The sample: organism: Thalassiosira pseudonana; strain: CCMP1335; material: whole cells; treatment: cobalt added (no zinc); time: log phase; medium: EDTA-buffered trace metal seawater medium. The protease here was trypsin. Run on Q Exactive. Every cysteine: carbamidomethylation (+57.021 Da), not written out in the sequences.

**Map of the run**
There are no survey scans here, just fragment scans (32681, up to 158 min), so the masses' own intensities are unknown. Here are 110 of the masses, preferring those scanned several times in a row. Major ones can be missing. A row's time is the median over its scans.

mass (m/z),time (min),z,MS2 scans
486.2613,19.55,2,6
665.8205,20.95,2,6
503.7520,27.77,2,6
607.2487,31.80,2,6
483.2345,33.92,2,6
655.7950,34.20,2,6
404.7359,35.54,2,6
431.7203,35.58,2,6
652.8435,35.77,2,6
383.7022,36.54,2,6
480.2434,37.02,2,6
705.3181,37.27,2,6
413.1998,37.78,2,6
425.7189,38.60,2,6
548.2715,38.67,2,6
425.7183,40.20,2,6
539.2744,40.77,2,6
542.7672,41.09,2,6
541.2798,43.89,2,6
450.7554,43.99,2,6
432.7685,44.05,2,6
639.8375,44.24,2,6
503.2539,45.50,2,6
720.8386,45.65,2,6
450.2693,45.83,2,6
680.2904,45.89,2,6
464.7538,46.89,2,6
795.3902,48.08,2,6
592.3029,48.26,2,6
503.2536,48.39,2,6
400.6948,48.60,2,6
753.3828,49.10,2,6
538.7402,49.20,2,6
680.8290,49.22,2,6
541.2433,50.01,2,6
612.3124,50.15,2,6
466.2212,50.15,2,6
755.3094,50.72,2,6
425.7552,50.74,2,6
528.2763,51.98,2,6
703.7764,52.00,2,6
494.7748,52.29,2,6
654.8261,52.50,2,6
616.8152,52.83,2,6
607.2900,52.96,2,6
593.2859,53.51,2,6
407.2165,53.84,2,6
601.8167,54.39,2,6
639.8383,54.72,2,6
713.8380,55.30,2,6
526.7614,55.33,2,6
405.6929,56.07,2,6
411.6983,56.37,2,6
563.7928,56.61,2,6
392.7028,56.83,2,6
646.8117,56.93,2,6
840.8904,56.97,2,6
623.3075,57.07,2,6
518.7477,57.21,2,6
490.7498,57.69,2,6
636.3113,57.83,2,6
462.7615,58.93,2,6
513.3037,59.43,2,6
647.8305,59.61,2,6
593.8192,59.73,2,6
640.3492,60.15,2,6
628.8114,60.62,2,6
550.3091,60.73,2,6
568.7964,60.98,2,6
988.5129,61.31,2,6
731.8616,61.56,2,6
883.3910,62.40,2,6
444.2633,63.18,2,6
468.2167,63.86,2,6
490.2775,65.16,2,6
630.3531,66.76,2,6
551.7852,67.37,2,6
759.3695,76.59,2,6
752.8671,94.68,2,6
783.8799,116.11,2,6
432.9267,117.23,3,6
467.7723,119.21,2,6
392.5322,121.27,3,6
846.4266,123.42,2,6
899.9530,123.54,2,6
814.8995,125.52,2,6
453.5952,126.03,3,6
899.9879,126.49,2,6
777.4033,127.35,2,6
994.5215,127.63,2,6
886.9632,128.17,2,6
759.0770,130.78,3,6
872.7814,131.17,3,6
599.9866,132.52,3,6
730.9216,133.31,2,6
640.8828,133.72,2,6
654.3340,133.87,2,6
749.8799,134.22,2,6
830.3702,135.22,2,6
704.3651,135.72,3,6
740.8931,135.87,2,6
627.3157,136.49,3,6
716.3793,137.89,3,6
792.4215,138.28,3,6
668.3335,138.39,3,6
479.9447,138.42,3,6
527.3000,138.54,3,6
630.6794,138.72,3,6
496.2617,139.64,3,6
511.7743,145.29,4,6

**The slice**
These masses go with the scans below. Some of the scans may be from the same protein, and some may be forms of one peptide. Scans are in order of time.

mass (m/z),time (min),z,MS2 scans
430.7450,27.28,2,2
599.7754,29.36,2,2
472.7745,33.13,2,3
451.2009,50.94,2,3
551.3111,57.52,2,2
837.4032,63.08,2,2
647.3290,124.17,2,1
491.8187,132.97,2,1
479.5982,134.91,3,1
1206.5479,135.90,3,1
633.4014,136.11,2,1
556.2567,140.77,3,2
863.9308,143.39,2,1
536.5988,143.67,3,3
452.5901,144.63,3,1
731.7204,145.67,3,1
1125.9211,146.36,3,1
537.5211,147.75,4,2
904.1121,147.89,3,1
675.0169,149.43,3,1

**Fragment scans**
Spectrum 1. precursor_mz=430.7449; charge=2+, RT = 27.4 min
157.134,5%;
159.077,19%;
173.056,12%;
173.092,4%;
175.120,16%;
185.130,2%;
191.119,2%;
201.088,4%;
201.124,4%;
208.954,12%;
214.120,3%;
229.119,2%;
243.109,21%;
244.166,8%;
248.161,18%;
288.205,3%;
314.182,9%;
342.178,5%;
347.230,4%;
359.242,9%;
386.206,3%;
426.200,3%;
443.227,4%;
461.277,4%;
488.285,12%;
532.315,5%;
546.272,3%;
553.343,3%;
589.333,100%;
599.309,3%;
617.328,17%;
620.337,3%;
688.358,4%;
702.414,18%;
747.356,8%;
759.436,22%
Peak labels: 248.16 y2, 347.23 y3, 461.28 y4, 532.32 y5, 589.33 y6, 702.41 y7, 759.44 y8, 159.08 b2, 244.17 a3, 201.12 int VT, 214.12 int NV, 243.11 int GAN, 342.18 int GANV, 386.21 int ANVT
Candidates:
1. TGIGANVTK (prob. 0.99)
From: Metallo-beta-lactamase domain-containing protein (THAPSDRAFT_30659, B8CFH4, Thalassiosira pseudonana)

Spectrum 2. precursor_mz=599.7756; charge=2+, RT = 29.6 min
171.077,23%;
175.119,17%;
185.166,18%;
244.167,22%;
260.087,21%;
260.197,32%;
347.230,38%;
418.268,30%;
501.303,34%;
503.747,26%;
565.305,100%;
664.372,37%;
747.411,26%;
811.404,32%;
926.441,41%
Peak labels: 260.20 y2, 347.23 y3, 418.27 y4, 565.31 y5, 664.37 y6, 811.40 y7, 926.44 y8, 501.30 y5-CH4SO, 747.41 y7-CH4SO, 260.09 int SGD
Candidates:
1. AGSGDM(+15.99)VM(+15.99)ASIK (prob. 0.99)
From: Protein 23 of the large ribosomal subunit (rpl23, B8C9Z4, Thalassiosira pseudonana)

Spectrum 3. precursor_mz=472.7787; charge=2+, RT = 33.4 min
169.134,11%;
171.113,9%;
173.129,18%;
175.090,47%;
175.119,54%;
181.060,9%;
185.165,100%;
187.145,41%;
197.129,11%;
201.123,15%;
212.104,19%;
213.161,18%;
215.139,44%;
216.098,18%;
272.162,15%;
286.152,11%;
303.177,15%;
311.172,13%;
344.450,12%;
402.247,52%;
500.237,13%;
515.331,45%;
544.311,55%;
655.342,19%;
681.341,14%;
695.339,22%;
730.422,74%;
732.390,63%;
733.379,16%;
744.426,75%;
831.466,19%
Peak labels: 175.12 y1, 303.18 y2, 402.25 y3, 515.33 y4, 730.42 y6, 831.47 y7, 215.14 b2, 286.15 y2-NH3, 197.13 b2-H2O, 187.15 a2
Candidates:
1. LTSQIVQR (prob. 0.95)
From: Peptidase of the M20/M25/M40 family (THAPSDRAFT_269541, B8C8V4, Thalassiosira pseudonana)

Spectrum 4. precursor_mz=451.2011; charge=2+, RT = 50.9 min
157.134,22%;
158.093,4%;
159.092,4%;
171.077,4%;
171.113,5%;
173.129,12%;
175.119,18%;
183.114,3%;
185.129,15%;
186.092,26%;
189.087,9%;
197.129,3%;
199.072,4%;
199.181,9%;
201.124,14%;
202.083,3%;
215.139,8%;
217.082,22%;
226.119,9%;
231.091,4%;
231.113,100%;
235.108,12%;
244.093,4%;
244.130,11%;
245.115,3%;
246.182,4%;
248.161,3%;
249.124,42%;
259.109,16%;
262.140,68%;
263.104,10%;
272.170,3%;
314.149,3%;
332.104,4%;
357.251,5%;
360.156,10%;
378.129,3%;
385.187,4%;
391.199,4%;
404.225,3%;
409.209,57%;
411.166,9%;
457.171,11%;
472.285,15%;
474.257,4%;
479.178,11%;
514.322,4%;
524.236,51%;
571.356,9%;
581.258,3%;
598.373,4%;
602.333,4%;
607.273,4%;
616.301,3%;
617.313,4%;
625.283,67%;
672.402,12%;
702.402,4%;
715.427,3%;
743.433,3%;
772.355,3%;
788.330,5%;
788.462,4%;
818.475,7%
Peak labels: 262.14 y2, 409.21 y3, 524.24 y4, 625.28 y5, 772.36 y6, 244.13 y2-H2O, 245.12 y2-NH3, 391.20 y3-H2O, 607.27 y5-H2O, 259.11 b2-H2O, 360.16 b3-H2O, 249.12 a2, 189.09 int TD-CO, 199.07 int TD-H2O, 217.08 int TD, 235.11 int DF-CO, 263.10 int DF, 378.13 int DFD, 479.18 int TDFD
Candidates:
1. EFTDFDK (prob. 0.95)
From: Gfo/Idh/MocA-like oxidoreductase N-terminal domain-containing protein (THAPSDRAFT_269459, B8C8L9, Thalassiosira pseudonana)

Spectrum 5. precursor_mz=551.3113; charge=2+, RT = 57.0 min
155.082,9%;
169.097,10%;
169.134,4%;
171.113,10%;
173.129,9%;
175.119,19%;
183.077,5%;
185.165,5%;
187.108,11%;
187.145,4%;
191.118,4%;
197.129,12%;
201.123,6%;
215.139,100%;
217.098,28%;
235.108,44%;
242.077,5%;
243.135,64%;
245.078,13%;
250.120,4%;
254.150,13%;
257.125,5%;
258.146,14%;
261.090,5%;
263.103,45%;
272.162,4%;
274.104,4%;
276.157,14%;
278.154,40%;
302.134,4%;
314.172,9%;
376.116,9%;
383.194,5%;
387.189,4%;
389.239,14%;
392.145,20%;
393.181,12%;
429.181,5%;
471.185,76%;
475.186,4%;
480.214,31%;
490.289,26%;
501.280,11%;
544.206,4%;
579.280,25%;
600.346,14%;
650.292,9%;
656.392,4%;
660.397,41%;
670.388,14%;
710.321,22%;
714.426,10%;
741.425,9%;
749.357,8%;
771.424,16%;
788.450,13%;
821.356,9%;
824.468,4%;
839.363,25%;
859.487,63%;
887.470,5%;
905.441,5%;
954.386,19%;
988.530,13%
Peak labels: 276.16 y2, 389.24 y3, 490.29 y4, 660.40 y6, 788.45 y7, 859.49 y8, 988.53 y9, 243.14 b2, 314.17 b3, 258.15 y2-H2O, 771.42 y7-NH3, 215.14 a2, 254.15 int GLT-H2O, 257.13 int AQG, 272.16 int GLT
Candidates:
1. LEAQGLTLEK (prob. 0.99)
From: Uncharacterized protein (THAPSDRAFT_1953, B8BSE1, Thalassiosira pseudonana)
Looks chimeric with: FDEMVSDMK/2 at m/z 551.23, with 263.10 b2, 278.15 y2, 392.15 b3, 393.18 y3, 480.21 y4, 579.28 y5, 710.32 y6, 839.36 y7, 954.39 y8

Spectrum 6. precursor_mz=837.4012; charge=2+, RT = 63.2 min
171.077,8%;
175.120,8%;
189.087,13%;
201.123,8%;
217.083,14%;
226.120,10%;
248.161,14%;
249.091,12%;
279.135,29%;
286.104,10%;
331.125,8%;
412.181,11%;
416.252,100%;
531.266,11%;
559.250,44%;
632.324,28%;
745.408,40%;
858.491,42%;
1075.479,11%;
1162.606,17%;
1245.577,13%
Peak labels: 248.16 y2, 416.25 y4, 632.32 y6, 745.41 y7, 858.49 y8, 217.08 b2, 286.10 b3-H2O, 189.09 a2, 249.09 int TM(+15.99)
Candidates:
1. DTSTM(+15.99)TYIITDPATK (prob. 0.90)
From: Metallo-beta-lactamase domain-containing protein (THAPSDRAFT_30659, B8CFH4, Thalassiosira pseudonana)

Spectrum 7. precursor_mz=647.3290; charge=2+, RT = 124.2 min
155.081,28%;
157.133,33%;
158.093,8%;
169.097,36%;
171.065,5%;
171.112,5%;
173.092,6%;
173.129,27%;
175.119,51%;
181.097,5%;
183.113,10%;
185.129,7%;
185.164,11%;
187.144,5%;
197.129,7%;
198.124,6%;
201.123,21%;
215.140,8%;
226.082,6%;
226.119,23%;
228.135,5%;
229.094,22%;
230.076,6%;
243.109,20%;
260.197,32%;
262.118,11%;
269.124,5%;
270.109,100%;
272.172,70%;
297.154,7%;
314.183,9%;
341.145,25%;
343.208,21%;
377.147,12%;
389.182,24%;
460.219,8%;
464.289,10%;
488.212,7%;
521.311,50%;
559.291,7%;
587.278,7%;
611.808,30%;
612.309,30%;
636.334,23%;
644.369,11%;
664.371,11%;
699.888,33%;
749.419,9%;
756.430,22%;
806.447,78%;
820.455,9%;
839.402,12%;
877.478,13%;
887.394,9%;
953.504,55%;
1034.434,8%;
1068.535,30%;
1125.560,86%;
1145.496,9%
Peak labels: 260.20 y2, 464.29 y4, 521.31 y5, 636.33 y6, 749.42 y7, 806.45 y8, 953.50 y9, 1068.54 y10, 1125.56 y11, 611.81 y12 2+, 169.10 b2, 226.12 b3, 341.15 b4, 488.21 b5, 887.39 b10, 198.12 a3, 460.22 a5, 155.08 int PG, 171.11 int GL, 230.08 int DGG, 262.12 int GGF, 270.11 int PGD, 377.15 int GDFG, 612.31 y12 2+ isotope
Candidates:
1. APGDFGLDGGFLK (prob. 0.99)
From: Fucoxanthin chl a/c light-harvesting protein (Lhcr4, B8C0K3, Thalassiosira pseudonana)

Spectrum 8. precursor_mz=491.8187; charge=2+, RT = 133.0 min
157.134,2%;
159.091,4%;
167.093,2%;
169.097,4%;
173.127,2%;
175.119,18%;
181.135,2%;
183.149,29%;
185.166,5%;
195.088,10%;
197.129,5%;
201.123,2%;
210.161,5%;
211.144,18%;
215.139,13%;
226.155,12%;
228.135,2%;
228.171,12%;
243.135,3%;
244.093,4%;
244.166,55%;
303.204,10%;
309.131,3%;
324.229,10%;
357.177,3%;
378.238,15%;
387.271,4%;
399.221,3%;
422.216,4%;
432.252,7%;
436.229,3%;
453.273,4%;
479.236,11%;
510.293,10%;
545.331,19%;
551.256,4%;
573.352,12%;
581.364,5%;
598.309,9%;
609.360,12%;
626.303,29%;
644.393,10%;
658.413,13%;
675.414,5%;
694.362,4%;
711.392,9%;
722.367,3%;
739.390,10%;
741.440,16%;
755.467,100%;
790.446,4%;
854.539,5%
Peak labels: 303.20 y3, 432.25 y4, 545.33 y5, 658.41 y6, 755.47 y7, 378.24 y7 2+, 854.54 y8, 228.17 b2, 210.16 b2-H2O, 211.14 b2-NH3, 324.23 int PLL, 453.27 int PLLE, 510.29 int PLLEG, 609.36 int PLLEGV
Candidates:
1. KVPLLEGVK (prob. 0.95)
From: RL9, ribosomal protein 9 (RL9, B8BVQ0, Thalassiosira pseudonana)

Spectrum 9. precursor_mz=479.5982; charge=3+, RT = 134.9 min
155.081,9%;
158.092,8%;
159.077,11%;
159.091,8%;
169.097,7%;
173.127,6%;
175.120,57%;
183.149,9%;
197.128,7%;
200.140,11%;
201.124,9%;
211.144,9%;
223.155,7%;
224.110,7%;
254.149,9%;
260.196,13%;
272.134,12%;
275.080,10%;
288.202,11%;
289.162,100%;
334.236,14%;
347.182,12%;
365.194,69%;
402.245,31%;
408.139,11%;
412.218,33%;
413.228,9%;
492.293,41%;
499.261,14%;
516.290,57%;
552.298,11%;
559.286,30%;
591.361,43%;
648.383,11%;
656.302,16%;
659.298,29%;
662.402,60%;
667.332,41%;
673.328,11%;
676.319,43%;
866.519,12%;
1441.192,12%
Peak labels: 175.12 y1, 289.16 y3, 402.25 y4, 516.29 y5, 676.32 y6, 365.19 b3, 591.36 b5, 662.40 b6, 158.09 y1-NH3, 272.13 y3-NH3, 499.26 y5-NH3, 659.30 y6-NH3, 347.18 b3-H2O, 200.14 a2, 275.08 int CN
Candidates:
1. NLHIIAVCNIGGR (prob. 0.99)
From: Protein 23 of the large ribosomal subunit (rpl23, B8C9Z4, Thalassiosira pseudonana)

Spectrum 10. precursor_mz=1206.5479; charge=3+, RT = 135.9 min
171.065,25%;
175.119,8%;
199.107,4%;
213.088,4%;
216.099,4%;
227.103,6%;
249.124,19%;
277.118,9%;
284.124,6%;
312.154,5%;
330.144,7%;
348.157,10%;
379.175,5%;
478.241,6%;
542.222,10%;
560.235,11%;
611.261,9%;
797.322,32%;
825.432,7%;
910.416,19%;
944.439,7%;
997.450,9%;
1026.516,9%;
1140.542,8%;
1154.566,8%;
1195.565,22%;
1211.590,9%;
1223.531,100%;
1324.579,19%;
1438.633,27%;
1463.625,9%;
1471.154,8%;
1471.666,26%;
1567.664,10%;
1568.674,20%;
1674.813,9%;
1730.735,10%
Peak labels: 175.12 y1, 611.26 y4, 797.32 y6, 910.42 y7, 997.45 y8, 1223.53 y10, 1324.58 y11, 1438.63 y12, 1567.66 y13, 1730.74 y14, 1471.15 y26 2+, 277.12 b2, 348.16 b3, 944.44 b18 2+, 330.14 b3-H2O, 560.24 b5-H2O, 249.12 a2, 199.11 int TP, 216.10 int NT, 227.10 int PE, 379.18 int PGSH, 478.24 int PGSHV, 1471.67 y26 2+ isotope
Candidates:
1. EFAETVPGSHVTFVSNNAYENTPESLGECFER (prob. 0.90)
From: Gfo/Idh/MocA-like oxidoreductase N-terminal domain-containing protein (THAPSDRAFT_269459, B8C8L9, Thalassiosira pseudonana)

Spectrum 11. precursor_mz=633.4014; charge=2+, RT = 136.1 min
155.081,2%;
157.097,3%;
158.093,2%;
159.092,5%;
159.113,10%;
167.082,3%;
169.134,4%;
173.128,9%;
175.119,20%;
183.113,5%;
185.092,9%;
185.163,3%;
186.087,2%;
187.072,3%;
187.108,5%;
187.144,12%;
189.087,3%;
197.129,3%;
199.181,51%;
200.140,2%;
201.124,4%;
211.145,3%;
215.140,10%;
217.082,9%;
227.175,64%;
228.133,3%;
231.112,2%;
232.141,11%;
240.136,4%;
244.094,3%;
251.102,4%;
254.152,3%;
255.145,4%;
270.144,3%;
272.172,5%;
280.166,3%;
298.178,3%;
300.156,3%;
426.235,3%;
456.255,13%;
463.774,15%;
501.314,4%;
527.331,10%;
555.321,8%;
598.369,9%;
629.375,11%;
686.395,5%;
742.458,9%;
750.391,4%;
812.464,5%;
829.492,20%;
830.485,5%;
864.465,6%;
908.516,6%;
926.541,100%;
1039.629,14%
Peak labels: 175.12 y1, 501.31 y4, 629.38 y5, 742.46 y6, 829.49 y7, 926.54 y8, 463.77 y8 2+, 1039.63 y9, 227.18 b2, 158.09 y1-NH3, 812.46 y7-NH3, 199.18 a2, 157.10 int PS-CO, 167.08 int PS-H2O, 173.13 int SL-CO, 183.11 int SL-H2O, 185.09 int PS, 200.14 int QV-CO, 201.12 int SL, 211.15 int IP, 228.13 int QV, 280.17 int IPS-H2O, 298.18 int IPS, 426.24 int PSLQ
Candidates:
1. LIIPSLQVNLR (prob. 0.99)
From: Metallo-beta-lactamase domain-containing protein (THAPSDRAFT_30659, B8CFH4, Thalassiosira pseudonana)

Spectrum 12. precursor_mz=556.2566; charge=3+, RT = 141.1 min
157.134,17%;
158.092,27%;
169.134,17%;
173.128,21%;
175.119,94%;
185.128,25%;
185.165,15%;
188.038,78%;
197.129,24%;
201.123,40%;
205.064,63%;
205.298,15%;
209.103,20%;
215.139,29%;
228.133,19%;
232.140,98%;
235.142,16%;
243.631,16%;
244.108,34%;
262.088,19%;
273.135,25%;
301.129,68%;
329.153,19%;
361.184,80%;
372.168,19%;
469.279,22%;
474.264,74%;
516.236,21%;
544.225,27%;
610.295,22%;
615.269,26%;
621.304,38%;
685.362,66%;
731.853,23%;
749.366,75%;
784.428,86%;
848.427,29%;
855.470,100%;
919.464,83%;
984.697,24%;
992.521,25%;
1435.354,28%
Peak labels: 175.12 y1, 232.14 y2, 361.18 y3, 474.26 y4, 621.30 y5, 749.37 y6, 848.43 y7, 919.46 y8, 610.30 y10 2+, 731.85 y12 2+, 205.06 b2, 262.09 b3, 158.09 y1-NH3, 685.36 y6-CH4SO, 784.43 y7-CH4SO, 855.47 y8-CH4SO, 992.52 y9-CH4SO, 209.10 int HA, 228.13 int VQ, 244.11 int GW, 273.14 int YH-CO, 301.13 int YH, 372.17 int YHA
Candidates:
1. GM(+15.99)GWYHAVQM(+15.99)LEGR (prob. 0.99)
From: Gfo/Idh/MocA-like oxidoreductase N-terminal domain-containing protein (THAPSDRAFT_269459, B8C8L9, Thalassiosira pseudonana)

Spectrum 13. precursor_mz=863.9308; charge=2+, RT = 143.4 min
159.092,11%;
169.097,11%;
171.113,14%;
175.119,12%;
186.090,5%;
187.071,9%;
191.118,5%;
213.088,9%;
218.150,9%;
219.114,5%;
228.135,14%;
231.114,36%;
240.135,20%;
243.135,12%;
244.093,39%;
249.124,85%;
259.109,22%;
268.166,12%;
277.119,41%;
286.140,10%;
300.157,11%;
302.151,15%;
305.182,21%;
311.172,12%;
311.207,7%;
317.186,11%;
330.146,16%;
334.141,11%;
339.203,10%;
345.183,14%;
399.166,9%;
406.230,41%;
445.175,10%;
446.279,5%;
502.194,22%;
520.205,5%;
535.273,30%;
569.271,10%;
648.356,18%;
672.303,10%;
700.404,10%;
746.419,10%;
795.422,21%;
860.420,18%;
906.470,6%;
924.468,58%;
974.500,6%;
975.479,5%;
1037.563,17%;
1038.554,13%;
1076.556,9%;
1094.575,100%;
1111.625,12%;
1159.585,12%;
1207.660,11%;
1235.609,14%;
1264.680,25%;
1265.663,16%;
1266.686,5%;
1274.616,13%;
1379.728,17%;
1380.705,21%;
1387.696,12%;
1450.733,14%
Peak labels: 218.15 y2, 305.18 y3, 406.23 y4, 535.27 y5, 648.36 y6, 795.42 y7, 924.47 y8, 1094.58 y10, 1207.66 y11, 1264.68 y12, 1450.73 y14, 277.12 b2, 520.21 b5, 1076.56 y10-H2O, 259.11 b2-H2O, 330.15 b3-H2O, 445.18 b4-H2O, 502.19 b5-H2O, 672.30 b7-H2O, 249.12 a2, 171.11 int GL, 187.07 int AD, 191.12 int FA-CO, 219.11 int FA, 228.14 int GLG, 243.14 int IE, 244.09 int ADG, 286.14 int DGL, 300.16 int GIE, 334.14 int FAD
Candidates:
1. EFADGLGIEFLETSAK (prob. 0.99)
From: Ypt1-like rab-type small G protein (THAPSDRAFT_22792, B8C362, Thalassiosira pseudonana)

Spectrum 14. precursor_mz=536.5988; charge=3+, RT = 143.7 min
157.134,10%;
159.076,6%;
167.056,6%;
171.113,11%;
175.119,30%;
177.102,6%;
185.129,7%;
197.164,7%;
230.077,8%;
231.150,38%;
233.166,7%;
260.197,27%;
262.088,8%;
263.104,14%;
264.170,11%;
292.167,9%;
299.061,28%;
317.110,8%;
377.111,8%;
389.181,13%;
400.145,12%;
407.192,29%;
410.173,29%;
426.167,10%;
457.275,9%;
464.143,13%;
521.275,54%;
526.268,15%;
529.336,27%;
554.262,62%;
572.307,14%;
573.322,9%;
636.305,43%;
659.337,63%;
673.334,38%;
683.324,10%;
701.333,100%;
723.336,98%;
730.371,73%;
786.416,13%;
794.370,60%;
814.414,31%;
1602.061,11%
Peak labels: 260.20 y2, 521.28 y4, 636.31 y5, 723.34 y6, 794.37 y7, 292.17 b2, 407.19 b3, 554.26 b4, 701.33 b5, 814.41 b6, 457.28 y4-CH4SO, 572.31 y5-CH4SO, 659.34 y6-CH4SO, 730.37 y7-CH4SO, 389.18 b3-H2O, 683.32 b5-H2O, 264.17 a2, 526.27 a4, 673.33 a5, 786.42 a6, 157.13 int LA-CO, 159.08 int AS, 185.13 int LA, 230.08 int DN, 262.09 int NM(+15.99), 263.10 int DF, 317.11 int SDN, 377.11 int DNM(+15.99), 410.17 int DFF, 426.17 int YDF, 464.14 int SDNM(+15.99)
Candidates:
1. KYDFFLASDNM(+15.99)IK (prob. 0.99)
From: 60S ribosomal protein L10A (RPL1, B8C5C3, Thalassiosira pseudonana)

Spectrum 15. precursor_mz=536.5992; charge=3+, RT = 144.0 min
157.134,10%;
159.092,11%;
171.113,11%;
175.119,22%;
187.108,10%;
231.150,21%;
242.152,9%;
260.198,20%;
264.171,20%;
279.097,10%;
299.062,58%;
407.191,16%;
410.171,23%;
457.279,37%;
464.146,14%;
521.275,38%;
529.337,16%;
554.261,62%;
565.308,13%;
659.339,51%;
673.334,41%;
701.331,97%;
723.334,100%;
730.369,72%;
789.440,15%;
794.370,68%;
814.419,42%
The same precursor as scan 14 and at about the same time. Shared peaks include that scan's b3, b4, b5, b6, y2, y4, y6 and y7.
Peak labels: 260.20 y2, 521.28 y4, 723.33 y6, 794.37 y7, 407.19 b3, 554.26 b4, 701.33 b5, 814.42 b6, 457.28 y4-CH4SO, 659.34 y6-CH4SO, 730.37 y7-CH4SO, 264.17 a2, 673.33 a5, 279.10 int YD, 410.17 int DFF, 464.15 int SDNM(+15.99)
Candidates:
1. KYDFFLASDNM(+15.99)IK (prob. 0.99)
From: 60S ribosomal protein L10A (RPL1, B8C5C3, Thalassiosira pseudonana)

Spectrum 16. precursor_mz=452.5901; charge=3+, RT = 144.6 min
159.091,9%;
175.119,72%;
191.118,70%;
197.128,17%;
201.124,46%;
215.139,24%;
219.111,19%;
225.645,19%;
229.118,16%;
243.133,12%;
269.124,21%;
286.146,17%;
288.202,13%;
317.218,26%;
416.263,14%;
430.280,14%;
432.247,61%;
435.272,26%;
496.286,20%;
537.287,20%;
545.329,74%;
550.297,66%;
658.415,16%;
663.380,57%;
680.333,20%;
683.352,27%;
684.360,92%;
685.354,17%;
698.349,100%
Peak labels: 317.22 y3, 432.25 y4, 545.33 y5, 658.42 y6, 286.15 b2, 496.29 b4, 698.35 b6, 269.12 b2-NH3, 680.33 b6-H2O
Candidates:
1. ERPISDLIDGLK (prob. 0.98)
From: 3-phosphoshikimate 1-carboxyvinyltransferase (THAPSDRAFT_270372, B8BW66, Thalassiosira pseudonana)

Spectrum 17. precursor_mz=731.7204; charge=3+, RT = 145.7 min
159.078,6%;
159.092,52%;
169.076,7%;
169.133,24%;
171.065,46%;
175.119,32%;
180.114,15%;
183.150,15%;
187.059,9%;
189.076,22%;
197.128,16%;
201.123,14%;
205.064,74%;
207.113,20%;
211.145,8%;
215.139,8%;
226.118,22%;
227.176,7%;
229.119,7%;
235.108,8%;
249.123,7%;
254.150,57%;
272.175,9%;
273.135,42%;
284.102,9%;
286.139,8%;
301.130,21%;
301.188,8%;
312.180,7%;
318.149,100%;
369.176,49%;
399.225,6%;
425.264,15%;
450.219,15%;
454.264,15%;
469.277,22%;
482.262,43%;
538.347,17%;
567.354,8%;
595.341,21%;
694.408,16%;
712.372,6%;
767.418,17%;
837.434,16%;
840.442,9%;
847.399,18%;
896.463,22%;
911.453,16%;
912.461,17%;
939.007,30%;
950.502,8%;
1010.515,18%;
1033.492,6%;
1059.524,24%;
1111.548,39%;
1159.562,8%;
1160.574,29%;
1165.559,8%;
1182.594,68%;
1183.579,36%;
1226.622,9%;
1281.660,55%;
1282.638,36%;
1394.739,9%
Peak labels: 175.12 y1, 312.18 y2, 425.26 y3, 538.35 y4, 767.42 y6, 896.46 y7, 1010.52 y8, 1111.55 y9, 1182.59 y10, 1281.66 y11, 1394.74 y12, 840.44 y15 2+, 205.06 b2, 318.15 b3, 1165.56 y10-NH3, 254.15 b3-CH4SO, 286.14 int GDL, 369.18 int PVGD, 399.23 int GDLI, 482.26 int PVGDL
Candidates:
1. M(+15.99)GLPVGDLIVATNENDILHR (prob. 0.99)
From: Threonine synthase (THAPSDRAFT_269704, B8CBR8, Thalassiosira pseudonana)

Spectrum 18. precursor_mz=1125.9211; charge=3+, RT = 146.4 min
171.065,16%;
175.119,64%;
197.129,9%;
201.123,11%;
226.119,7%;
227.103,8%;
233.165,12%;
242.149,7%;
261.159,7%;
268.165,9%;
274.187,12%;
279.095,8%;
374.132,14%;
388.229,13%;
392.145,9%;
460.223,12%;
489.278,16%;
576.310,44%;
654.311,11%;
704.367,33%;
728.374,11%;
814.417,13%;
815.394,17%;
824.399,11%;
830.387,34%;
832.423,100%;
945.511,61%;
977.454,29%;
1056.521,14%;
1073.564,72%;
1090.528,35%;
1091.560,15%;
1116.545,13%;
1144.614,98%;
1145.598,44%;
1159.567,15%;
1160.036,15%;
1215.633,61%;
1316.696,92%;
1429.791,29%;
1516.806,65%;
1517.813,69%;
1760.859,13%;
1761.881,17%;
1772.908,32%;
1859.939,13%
Peak labels: 175.12 y1, 274.19 y2, 388.23 y3, 489.28 y4, 576.31 y5, 704.37 y6, 832.42 y7, 945.51 y8, 1073.56 y9, 1144.61 y10, 1215.63 y11, 1316.70 y12, 1429.79 y13, 1516.81 y14, 830.39 b7, 977.45 b8, 1090.53 b9, 824.40 b15 2+, 1760.86 b16, 1859.94 b17, 814.42 y7-H2O, 815.39 y7-NH3, 1091.56 y21-NH3 2+, 1159.57 b10-H2O, 201.12 int LS, 233.17 int IF-CO, 242.15 int QI, 261.16 int IF, 374.13 int SGND, 1517.81 y14 isotope
Candidates:
1. SEQKDEIFLSGNDIALVSLTAAQIQQSTNVR (prob. 0.99)
From: RL9, ribosomal protein 9 (RL9, B8BVQ0, Thalassiosira pseudonana)

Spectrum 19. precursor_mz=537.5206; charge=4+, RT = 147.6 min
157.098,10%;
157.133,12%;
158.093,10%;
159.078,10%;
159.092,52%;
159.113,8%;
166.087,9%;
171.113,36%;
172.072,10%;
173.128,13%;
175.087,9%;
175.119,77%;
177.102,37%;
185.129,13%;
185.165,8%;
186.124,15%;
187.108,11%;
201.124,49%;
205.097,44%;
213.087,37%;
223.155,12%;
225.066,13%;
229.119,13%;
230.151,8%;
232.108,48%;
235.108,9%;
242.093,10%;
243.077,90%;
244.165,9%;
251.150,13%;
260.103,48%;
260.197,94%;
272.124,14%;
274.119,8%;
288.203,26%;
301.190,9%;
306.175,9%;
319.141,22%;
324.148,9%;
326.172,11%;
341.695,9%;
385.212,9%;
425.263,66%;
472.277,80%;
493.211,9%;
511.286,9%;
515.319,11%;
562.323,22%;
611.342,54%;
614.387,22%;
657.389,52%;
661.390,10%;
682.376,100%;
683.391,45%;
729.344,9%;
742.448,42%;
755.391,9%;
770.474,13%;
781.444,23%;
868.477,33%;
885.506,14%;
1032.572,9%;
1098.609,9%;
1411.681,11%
Peak labels: 175.12 y1, 288.20 y2, 425.26 y3, 611.34 y4, 306.18 y4 2+, 682.38 y5, 341.70 y5 2+, 781.44 y6, 868.48 y7, 1411.68 y12, 205.10 b2, 158.09 y1-NH3, 177.10 a2, 159.09 imm W
Candidates:
1. FGGTSGTKPTEDTSVAWHLR (prob. 0.90)
From: Ascorbate peroxidase (ApxS, B8C590, Thalassiosira pseudonana)

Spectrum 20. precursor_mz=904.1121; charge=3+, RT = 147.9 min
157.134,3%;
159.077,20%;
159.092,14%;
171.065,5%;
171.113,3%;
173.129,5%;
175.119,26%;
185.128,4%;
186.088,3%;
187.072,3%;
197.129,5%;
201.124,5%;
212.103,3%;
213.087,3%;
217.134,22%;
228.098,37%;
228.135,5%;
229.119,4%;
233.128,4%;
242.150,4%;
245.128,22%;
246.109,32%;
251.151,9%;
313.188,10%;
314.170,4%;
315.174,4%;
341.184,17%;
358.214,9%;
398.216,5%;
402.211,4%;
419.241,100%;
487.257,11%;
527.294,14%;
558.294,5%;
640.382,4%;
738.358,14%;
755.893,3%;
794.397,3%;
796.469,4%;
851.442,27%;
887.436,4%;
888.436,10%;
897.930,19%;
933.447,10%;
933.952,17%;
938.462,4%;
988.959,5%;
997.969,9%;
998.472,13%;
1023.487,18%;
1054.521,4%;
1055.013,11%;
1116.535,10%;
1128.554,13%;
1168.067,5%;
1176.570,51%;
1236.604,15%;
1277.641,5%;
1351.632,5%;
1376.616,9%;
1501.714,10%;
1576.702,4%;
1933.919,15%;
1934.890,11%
Peak labels: 175.12 y1, 419.24 y3, 738.36 y6, 851.44 y7, 1023.49 y9, 1236.60 y12, 897.93 y17 2+, 933.45 y18 2+, 997.97 y19 2+, 1176.57 y22 2+, 159.08 b2, 246.11 b3, 402.21 y3-NH3, 988.96 y19-H2O 2+, 1168.07 y22-NH3 2+, 228.10 b3-H2O, 341.18 b4-H2O, 171.11 int LG, 173.13 int SL-CO, 201.12 int SL, 212.10 int PN, 213.09 int DP, 217.13 int PF-CO, 228.14 int NL, 229.12 int DL, 245.13 int PF, 314.17 int LEA, 358.21 int LPF, 487.26 int PFLE, 558.29 int PFLEA, 933.95 y18 2+ isotope, 998.47 y19 2+ isotope
Candidates:
1. SASLPFLEAPPNLDGGVGDLGFDPFR with a sodium ion in place of a proton (+21.982 Da) (unlocalised) (prob. 0.90)
From: Fucoxanthin chl a/c light-harvesting protein (Lhcr4, B8C0K3, Thalassiosira pseudonana)

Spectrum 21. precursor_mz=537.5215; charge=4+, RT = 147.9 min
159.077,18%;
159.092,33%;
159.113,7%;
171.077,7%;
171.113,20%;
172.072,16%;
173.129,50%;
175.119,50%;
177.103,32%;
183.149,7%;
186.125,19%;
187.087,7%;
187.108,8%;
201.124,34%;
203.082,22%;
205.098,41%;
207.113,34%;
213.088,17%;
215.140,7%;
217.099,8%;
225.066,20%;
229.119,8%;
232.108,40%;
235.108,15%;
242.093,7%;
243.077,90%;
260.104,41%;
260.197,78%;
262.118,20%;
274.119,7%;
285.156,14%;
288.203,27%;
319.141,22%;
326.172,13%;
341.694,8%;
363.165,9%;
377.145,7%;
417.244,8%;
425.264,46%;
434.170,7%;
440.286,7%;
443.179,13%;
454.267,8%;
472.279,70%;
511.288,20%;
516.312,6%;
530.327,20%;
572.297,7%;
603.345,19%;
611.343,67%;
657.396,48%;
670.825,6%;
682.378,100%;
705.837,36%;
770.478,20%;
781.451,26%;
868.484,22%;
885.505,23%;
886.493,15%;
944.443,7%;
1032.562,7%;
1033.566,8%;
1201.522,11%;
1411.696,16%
The same precursor as scan 19 and at about the same time. Recurring here: that scan's y2, y3, y4, y5, y5 2+, y6, y7 and y12.
Peak labels: 175.12 y1, 288.20 y2, 425.26 y3, 611.34 y4, 682.38 y5, 341.69 y5 2+, 781.45 y6, 868.48 y7, 1411.70 y12, 205.10 b2, 262.12 b3, 363.17 b4, 187.09 b2-H2O, 177.10 a2, 443.18 int PTED, 159.09 imm W
Candidates:
1. FGGTSGTKPTEDTSVAWHLR (prob. 0.99)
From: Ascorbate peroxidase (ApxS, B8C590, Thalassiosira pseudonana)

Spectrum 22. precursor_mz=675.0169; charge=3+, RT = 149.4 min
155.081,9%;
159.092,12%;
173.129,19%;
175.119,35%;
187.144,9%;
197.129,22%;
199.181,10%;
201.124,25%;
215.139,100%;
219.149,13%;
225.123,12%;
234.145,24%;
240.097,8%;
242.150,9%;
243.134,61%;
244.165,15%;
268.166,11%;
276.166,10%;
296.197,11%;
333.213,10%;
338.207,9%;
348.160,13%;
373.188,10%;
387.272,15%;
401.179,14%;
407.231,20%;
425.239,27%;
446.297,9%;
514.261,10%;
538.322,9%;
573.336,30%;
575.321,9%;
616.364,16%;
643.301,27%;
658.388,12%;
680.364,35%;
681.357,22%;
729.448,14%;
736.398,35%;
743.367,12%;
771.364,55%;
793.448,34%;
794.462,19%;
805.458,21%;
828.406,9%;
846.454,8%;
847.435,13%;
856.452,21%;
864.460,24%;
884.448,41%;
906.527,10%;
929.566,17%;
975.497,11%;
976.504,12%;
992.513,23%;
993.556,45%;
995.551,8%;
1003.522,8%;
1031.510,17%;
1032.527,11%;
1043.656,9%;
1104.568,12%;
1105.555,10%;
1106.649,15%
Peak labels: 175.12 y1, 387.27 y3, 573.34 y5, 736.40 y6, 864.46 y7, 992.51 y8, 401.18 b3, 514.26 b4, 643.30 b5, 771.36 b6, 884.45 b7, 1031.51 b8, 846.45 y7-H2O, 847.44 y7-NH3, 975.50 y8-NH3, 743.37 a6, 856.45 a7, 1003.52 a8, 976.50 y8-NH3 isotope
Candidates:
1. REDLEQLFQQYGELVR (prob. 0.99)
From: RRM domain-containing protein (THAPS_35274, B5YNY9, Thalassiosira pseudonana)

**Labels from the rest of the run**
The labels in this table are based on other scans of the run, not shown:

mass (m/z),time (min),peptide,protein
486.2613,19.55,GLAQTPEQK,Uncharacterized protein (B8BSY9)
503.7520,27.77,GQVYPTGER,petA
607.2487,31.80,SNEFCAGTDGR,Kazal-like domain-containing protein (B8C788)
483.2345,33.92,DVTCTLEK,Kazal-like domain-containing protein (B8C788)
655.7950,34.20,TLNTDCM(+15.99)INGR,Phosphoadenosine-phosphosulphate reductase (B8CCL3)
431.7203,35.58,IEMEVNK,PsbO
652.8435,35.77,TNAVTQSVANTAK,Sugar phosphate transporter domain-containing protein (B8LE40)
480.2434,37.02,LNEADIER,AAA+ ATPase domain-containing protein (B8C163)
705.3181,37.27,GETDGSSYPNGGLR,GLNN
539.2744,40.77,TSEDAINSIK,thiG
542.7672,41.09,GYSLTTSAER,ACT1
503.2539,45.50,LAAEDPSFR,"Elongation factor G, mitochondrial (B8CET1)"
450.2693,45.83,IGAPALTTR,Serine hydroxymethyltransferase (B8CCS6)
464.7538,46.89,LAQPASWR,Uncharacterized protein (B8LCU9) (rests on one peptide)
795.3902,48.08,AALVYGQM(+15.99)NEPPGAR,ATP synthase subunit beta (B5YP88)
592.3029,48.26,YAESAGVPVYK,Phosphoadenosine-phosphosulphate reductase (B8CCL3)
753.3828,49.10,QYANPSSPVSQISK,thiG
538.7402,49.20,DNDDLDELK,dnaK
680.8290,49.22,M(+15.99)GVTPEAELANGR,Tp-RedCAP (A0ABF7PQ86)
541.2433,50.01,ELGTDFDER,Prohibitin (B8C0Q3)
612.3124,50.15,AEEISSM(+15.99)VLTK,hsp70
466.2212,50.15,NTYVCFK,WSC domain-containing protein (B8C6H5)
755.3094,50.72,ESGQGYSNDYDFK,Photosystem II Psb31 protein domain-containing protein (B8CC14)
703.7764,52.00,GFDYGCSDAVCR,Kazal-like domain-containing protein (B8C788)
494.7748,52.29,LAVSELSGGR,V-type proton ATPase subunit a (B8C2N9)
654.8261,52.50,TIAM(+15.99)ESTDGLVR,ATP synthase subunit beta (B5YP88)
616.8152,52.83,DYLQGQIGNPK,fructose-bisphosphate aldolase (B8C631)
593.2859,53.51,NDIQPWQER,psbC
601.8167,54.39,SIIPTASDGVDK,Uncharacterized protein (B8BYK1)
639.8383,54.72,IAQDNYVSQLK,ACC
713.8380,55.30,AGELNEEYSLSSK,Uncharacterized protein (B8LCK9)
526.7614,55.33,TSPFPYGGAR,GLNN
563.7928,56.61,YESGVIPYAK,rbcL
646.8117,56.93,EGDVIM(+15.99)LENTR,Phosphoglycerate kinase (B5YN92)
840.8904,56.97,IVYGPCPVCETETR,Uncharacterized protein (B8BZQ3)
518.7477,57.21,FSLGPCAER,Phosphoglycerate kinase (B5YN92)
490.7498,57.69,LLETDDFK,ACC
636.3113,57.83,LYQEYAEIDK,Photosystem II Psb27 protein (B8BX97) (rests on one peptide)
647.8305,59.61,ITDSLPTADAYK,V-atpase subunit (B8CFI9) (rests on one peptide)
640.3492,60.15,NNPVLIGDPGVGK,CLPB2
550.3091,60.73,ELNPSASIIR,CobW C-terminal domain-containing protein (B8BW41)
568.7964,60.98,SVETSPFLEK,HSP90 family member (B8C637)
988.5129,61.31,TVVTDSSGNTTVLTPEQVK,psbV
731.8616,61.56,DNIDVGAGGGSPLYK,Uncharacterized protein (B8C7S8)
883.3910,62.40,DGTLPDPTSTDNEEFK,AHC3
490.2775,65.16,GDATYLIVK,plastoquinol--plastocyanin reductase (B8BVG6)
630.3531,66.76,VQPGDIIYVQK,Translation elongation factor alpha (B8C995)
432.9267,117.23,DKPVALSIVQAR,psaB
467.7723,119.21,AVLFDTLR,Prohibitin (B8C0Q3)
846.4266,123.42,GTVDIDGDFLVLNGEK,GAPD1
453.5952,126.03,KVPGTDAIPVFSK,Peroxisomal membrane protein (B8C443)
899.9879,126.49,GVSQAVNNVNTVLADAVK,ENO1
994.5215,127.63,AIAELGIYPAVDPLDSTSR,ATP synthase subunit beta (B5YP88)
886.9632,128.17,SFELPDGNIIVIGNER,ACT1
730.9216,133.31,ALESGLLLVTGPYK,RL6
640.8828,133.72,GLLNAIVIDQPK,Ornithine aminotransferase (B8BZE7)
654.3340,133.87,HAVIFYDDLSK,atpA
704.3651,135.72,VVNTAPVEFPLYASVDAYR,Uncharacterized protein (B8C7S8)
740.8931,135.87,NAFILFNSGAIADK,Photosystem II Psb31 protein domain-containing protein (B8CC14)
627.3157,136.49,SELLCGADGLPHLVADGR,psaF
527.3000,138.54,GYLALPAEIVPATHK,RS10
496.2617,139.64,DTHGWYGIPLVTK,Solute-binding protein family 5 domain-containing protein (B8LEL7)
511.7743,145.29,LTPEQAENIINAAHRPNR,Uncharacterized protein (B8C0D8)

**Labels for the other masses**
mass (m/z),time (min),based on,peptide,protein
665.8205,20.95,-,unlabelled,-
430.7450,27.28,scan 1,TGIGANVTK,Metallo-beta-lactamase domain-containing protein (B8CFH4)
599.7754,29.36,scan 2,AGSGDM(+15.99)VM(+15.99)ASIK,rpl23
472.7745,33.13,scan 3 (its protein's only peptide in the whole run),LTSQIVQR,Peptidase of the M20/M25/M40 family (B8C8V4) (rests on one peptide)
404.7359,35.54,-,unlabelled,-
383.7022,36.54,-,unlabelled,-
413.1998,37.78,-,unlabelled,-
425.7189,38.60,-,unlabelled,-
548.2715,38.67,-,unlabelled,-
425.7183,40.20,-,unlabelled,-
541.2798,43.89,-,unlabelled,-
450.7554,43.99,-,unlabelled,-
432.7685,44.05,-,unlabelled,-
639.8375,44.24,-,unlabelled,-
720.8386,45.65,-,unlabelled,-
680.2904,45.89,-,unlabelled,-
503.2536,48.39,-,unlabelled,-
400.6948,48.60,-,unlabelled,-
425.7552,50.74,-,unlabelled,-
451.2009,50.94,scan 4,EFTDFDK,Gfo/Idh/MocA-like oxidoreductase N-terminal domain-containing protein (B8C8L9)
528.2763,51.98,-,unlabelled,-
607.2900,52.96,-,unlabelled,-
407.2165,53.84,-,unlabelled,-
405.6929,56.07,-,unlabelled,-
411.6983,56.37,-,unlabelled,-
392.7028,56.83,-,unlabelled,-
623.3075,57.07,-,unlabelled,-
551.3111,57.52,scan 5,LEAQGLTLEK,Uncharacterized protein (B8BSE1)
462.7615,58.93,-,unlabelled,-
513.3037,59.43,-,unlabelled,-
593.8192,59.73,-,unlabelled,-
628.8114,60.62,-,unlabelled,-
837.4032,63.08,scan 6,DTSTM(+15.99)TYIITDPATK,Metallo-beta-lactamase domain-containing protein (B8CFH4)
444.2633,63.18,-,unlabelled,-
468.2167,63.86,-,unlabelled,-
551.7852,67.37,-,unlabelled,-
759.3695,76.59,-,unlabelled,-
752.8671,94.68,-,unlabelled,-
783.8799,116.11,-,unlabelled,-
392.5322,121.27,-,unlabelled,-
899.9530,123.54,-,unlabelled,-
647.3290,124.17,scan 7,APGDFGLDGGFLK,Lhcr4
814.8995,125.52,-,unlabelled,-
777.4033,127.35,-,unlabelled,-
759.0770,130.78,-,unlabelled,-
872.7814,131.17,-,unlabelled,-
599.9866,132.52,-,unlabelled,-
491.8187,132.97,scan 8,KVPLLEGVK,RL9
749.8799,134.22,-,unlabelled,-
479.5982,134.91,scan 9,NLHIIAVCNIGGR,rpl23
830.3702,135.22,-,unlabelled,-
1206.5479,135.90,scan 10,EFAETVPGSHVTFVSNNAYENTPESLGECFER,Gfo/Idh/MocA-like oxidoreductase N-terminal domain-containing protein (B8C8L9)
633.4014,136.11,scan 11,LIIPSLQVNLR,Metallo-beta-lactamase domain-containing protein (B8CFH4)
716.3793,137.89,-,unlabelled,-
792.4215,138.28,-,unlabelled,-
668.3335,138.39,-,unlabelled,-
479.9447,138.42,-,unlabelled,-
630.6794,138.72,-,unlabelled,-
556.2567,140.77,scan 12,GM(+15.99)GWYHAVQM(+15.99)LEGR,Gfo/Idh/MocA-like oxidoreductase N-terminal domain-containing protein (B8C8L9)
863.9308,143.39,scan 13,EFADGLGIEFLETSAK,Ypt1-like rab-type small G protein (B8C362)
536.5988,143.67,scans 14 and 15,KYDFFLASDNM(+15.99)IK,RPL1
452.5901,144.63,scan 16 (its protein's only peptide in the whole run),ERPISDLIDGLK,3-phosphoshikimate 1-carboxyvinyltransferase (B8BW66) (rests on one peptide)
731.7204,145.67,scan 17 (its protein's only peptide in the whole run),M(+15.99)GLPVGDLIVATNENDILHR,Threonine synthase (B8CBR8) (rests on one peptide)
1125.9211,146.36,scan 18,SEQKDEIFLSGNDIALVSLTAAQIQQSTNVR,RL9
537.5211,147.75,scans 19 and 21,FGGTSGTKPTEDTSVAWHLR,ApxS
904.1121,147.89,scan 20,SASLPFLEAPPNLDGGVGDLGFDPFR with a sodium ion in place of a proton (+21.982 Da) (unlocalised),Lhcr4
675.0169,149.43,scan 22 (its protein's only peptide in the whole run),REDLEQLFQQYGELVR,RRM domain-containing protein (B5YNY9) (rests on one peptide)

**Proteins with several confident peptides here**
- Scans 1, 6 and 11: 3 peptides of Metallo-beta-lactamase domain-containing protein (THAPSDRAFT_30659, B8CFH4, Thalassiosira pseudonana). These scans cover residues 12-26, 91-99 and 257-267 of its 293 residues.
- Scans 2 and 9: 2 peptides of Protein 23 of the large ribosomal subunit (rpl23, B8C9Z4, Thalassiosira pseudonana). These scans cover residues 41-53 and 60-71 of its 145 residues.
- Scans 4, 10 and 12: 3 peptides of Gfo/Idh/MocA-like oxidoreductase N-terminal domain-containing protein (THAPSDRAFT_269459, B8C8L9, Thalassiosira pseudonana). These scans cover residues 53-66, 192-223 and 273-279 of its 396 residues.
- Scans 7 and 20: 2 peptides of Fucoxanthin chl a/c light-harvesting protein (Lhcr4, B8C0K3, Thalassiosira pseudonana). These scans cover residues 34-59 and 149-161 of its 203 residues.
- Scans 8 and 18: 2 peptides of RL9, ribosomal protein 9 (RL9, B8BVQ0, Thalassiosira pseudonana). These scans cover residues 121-129 and 133-163 of its 185 residues.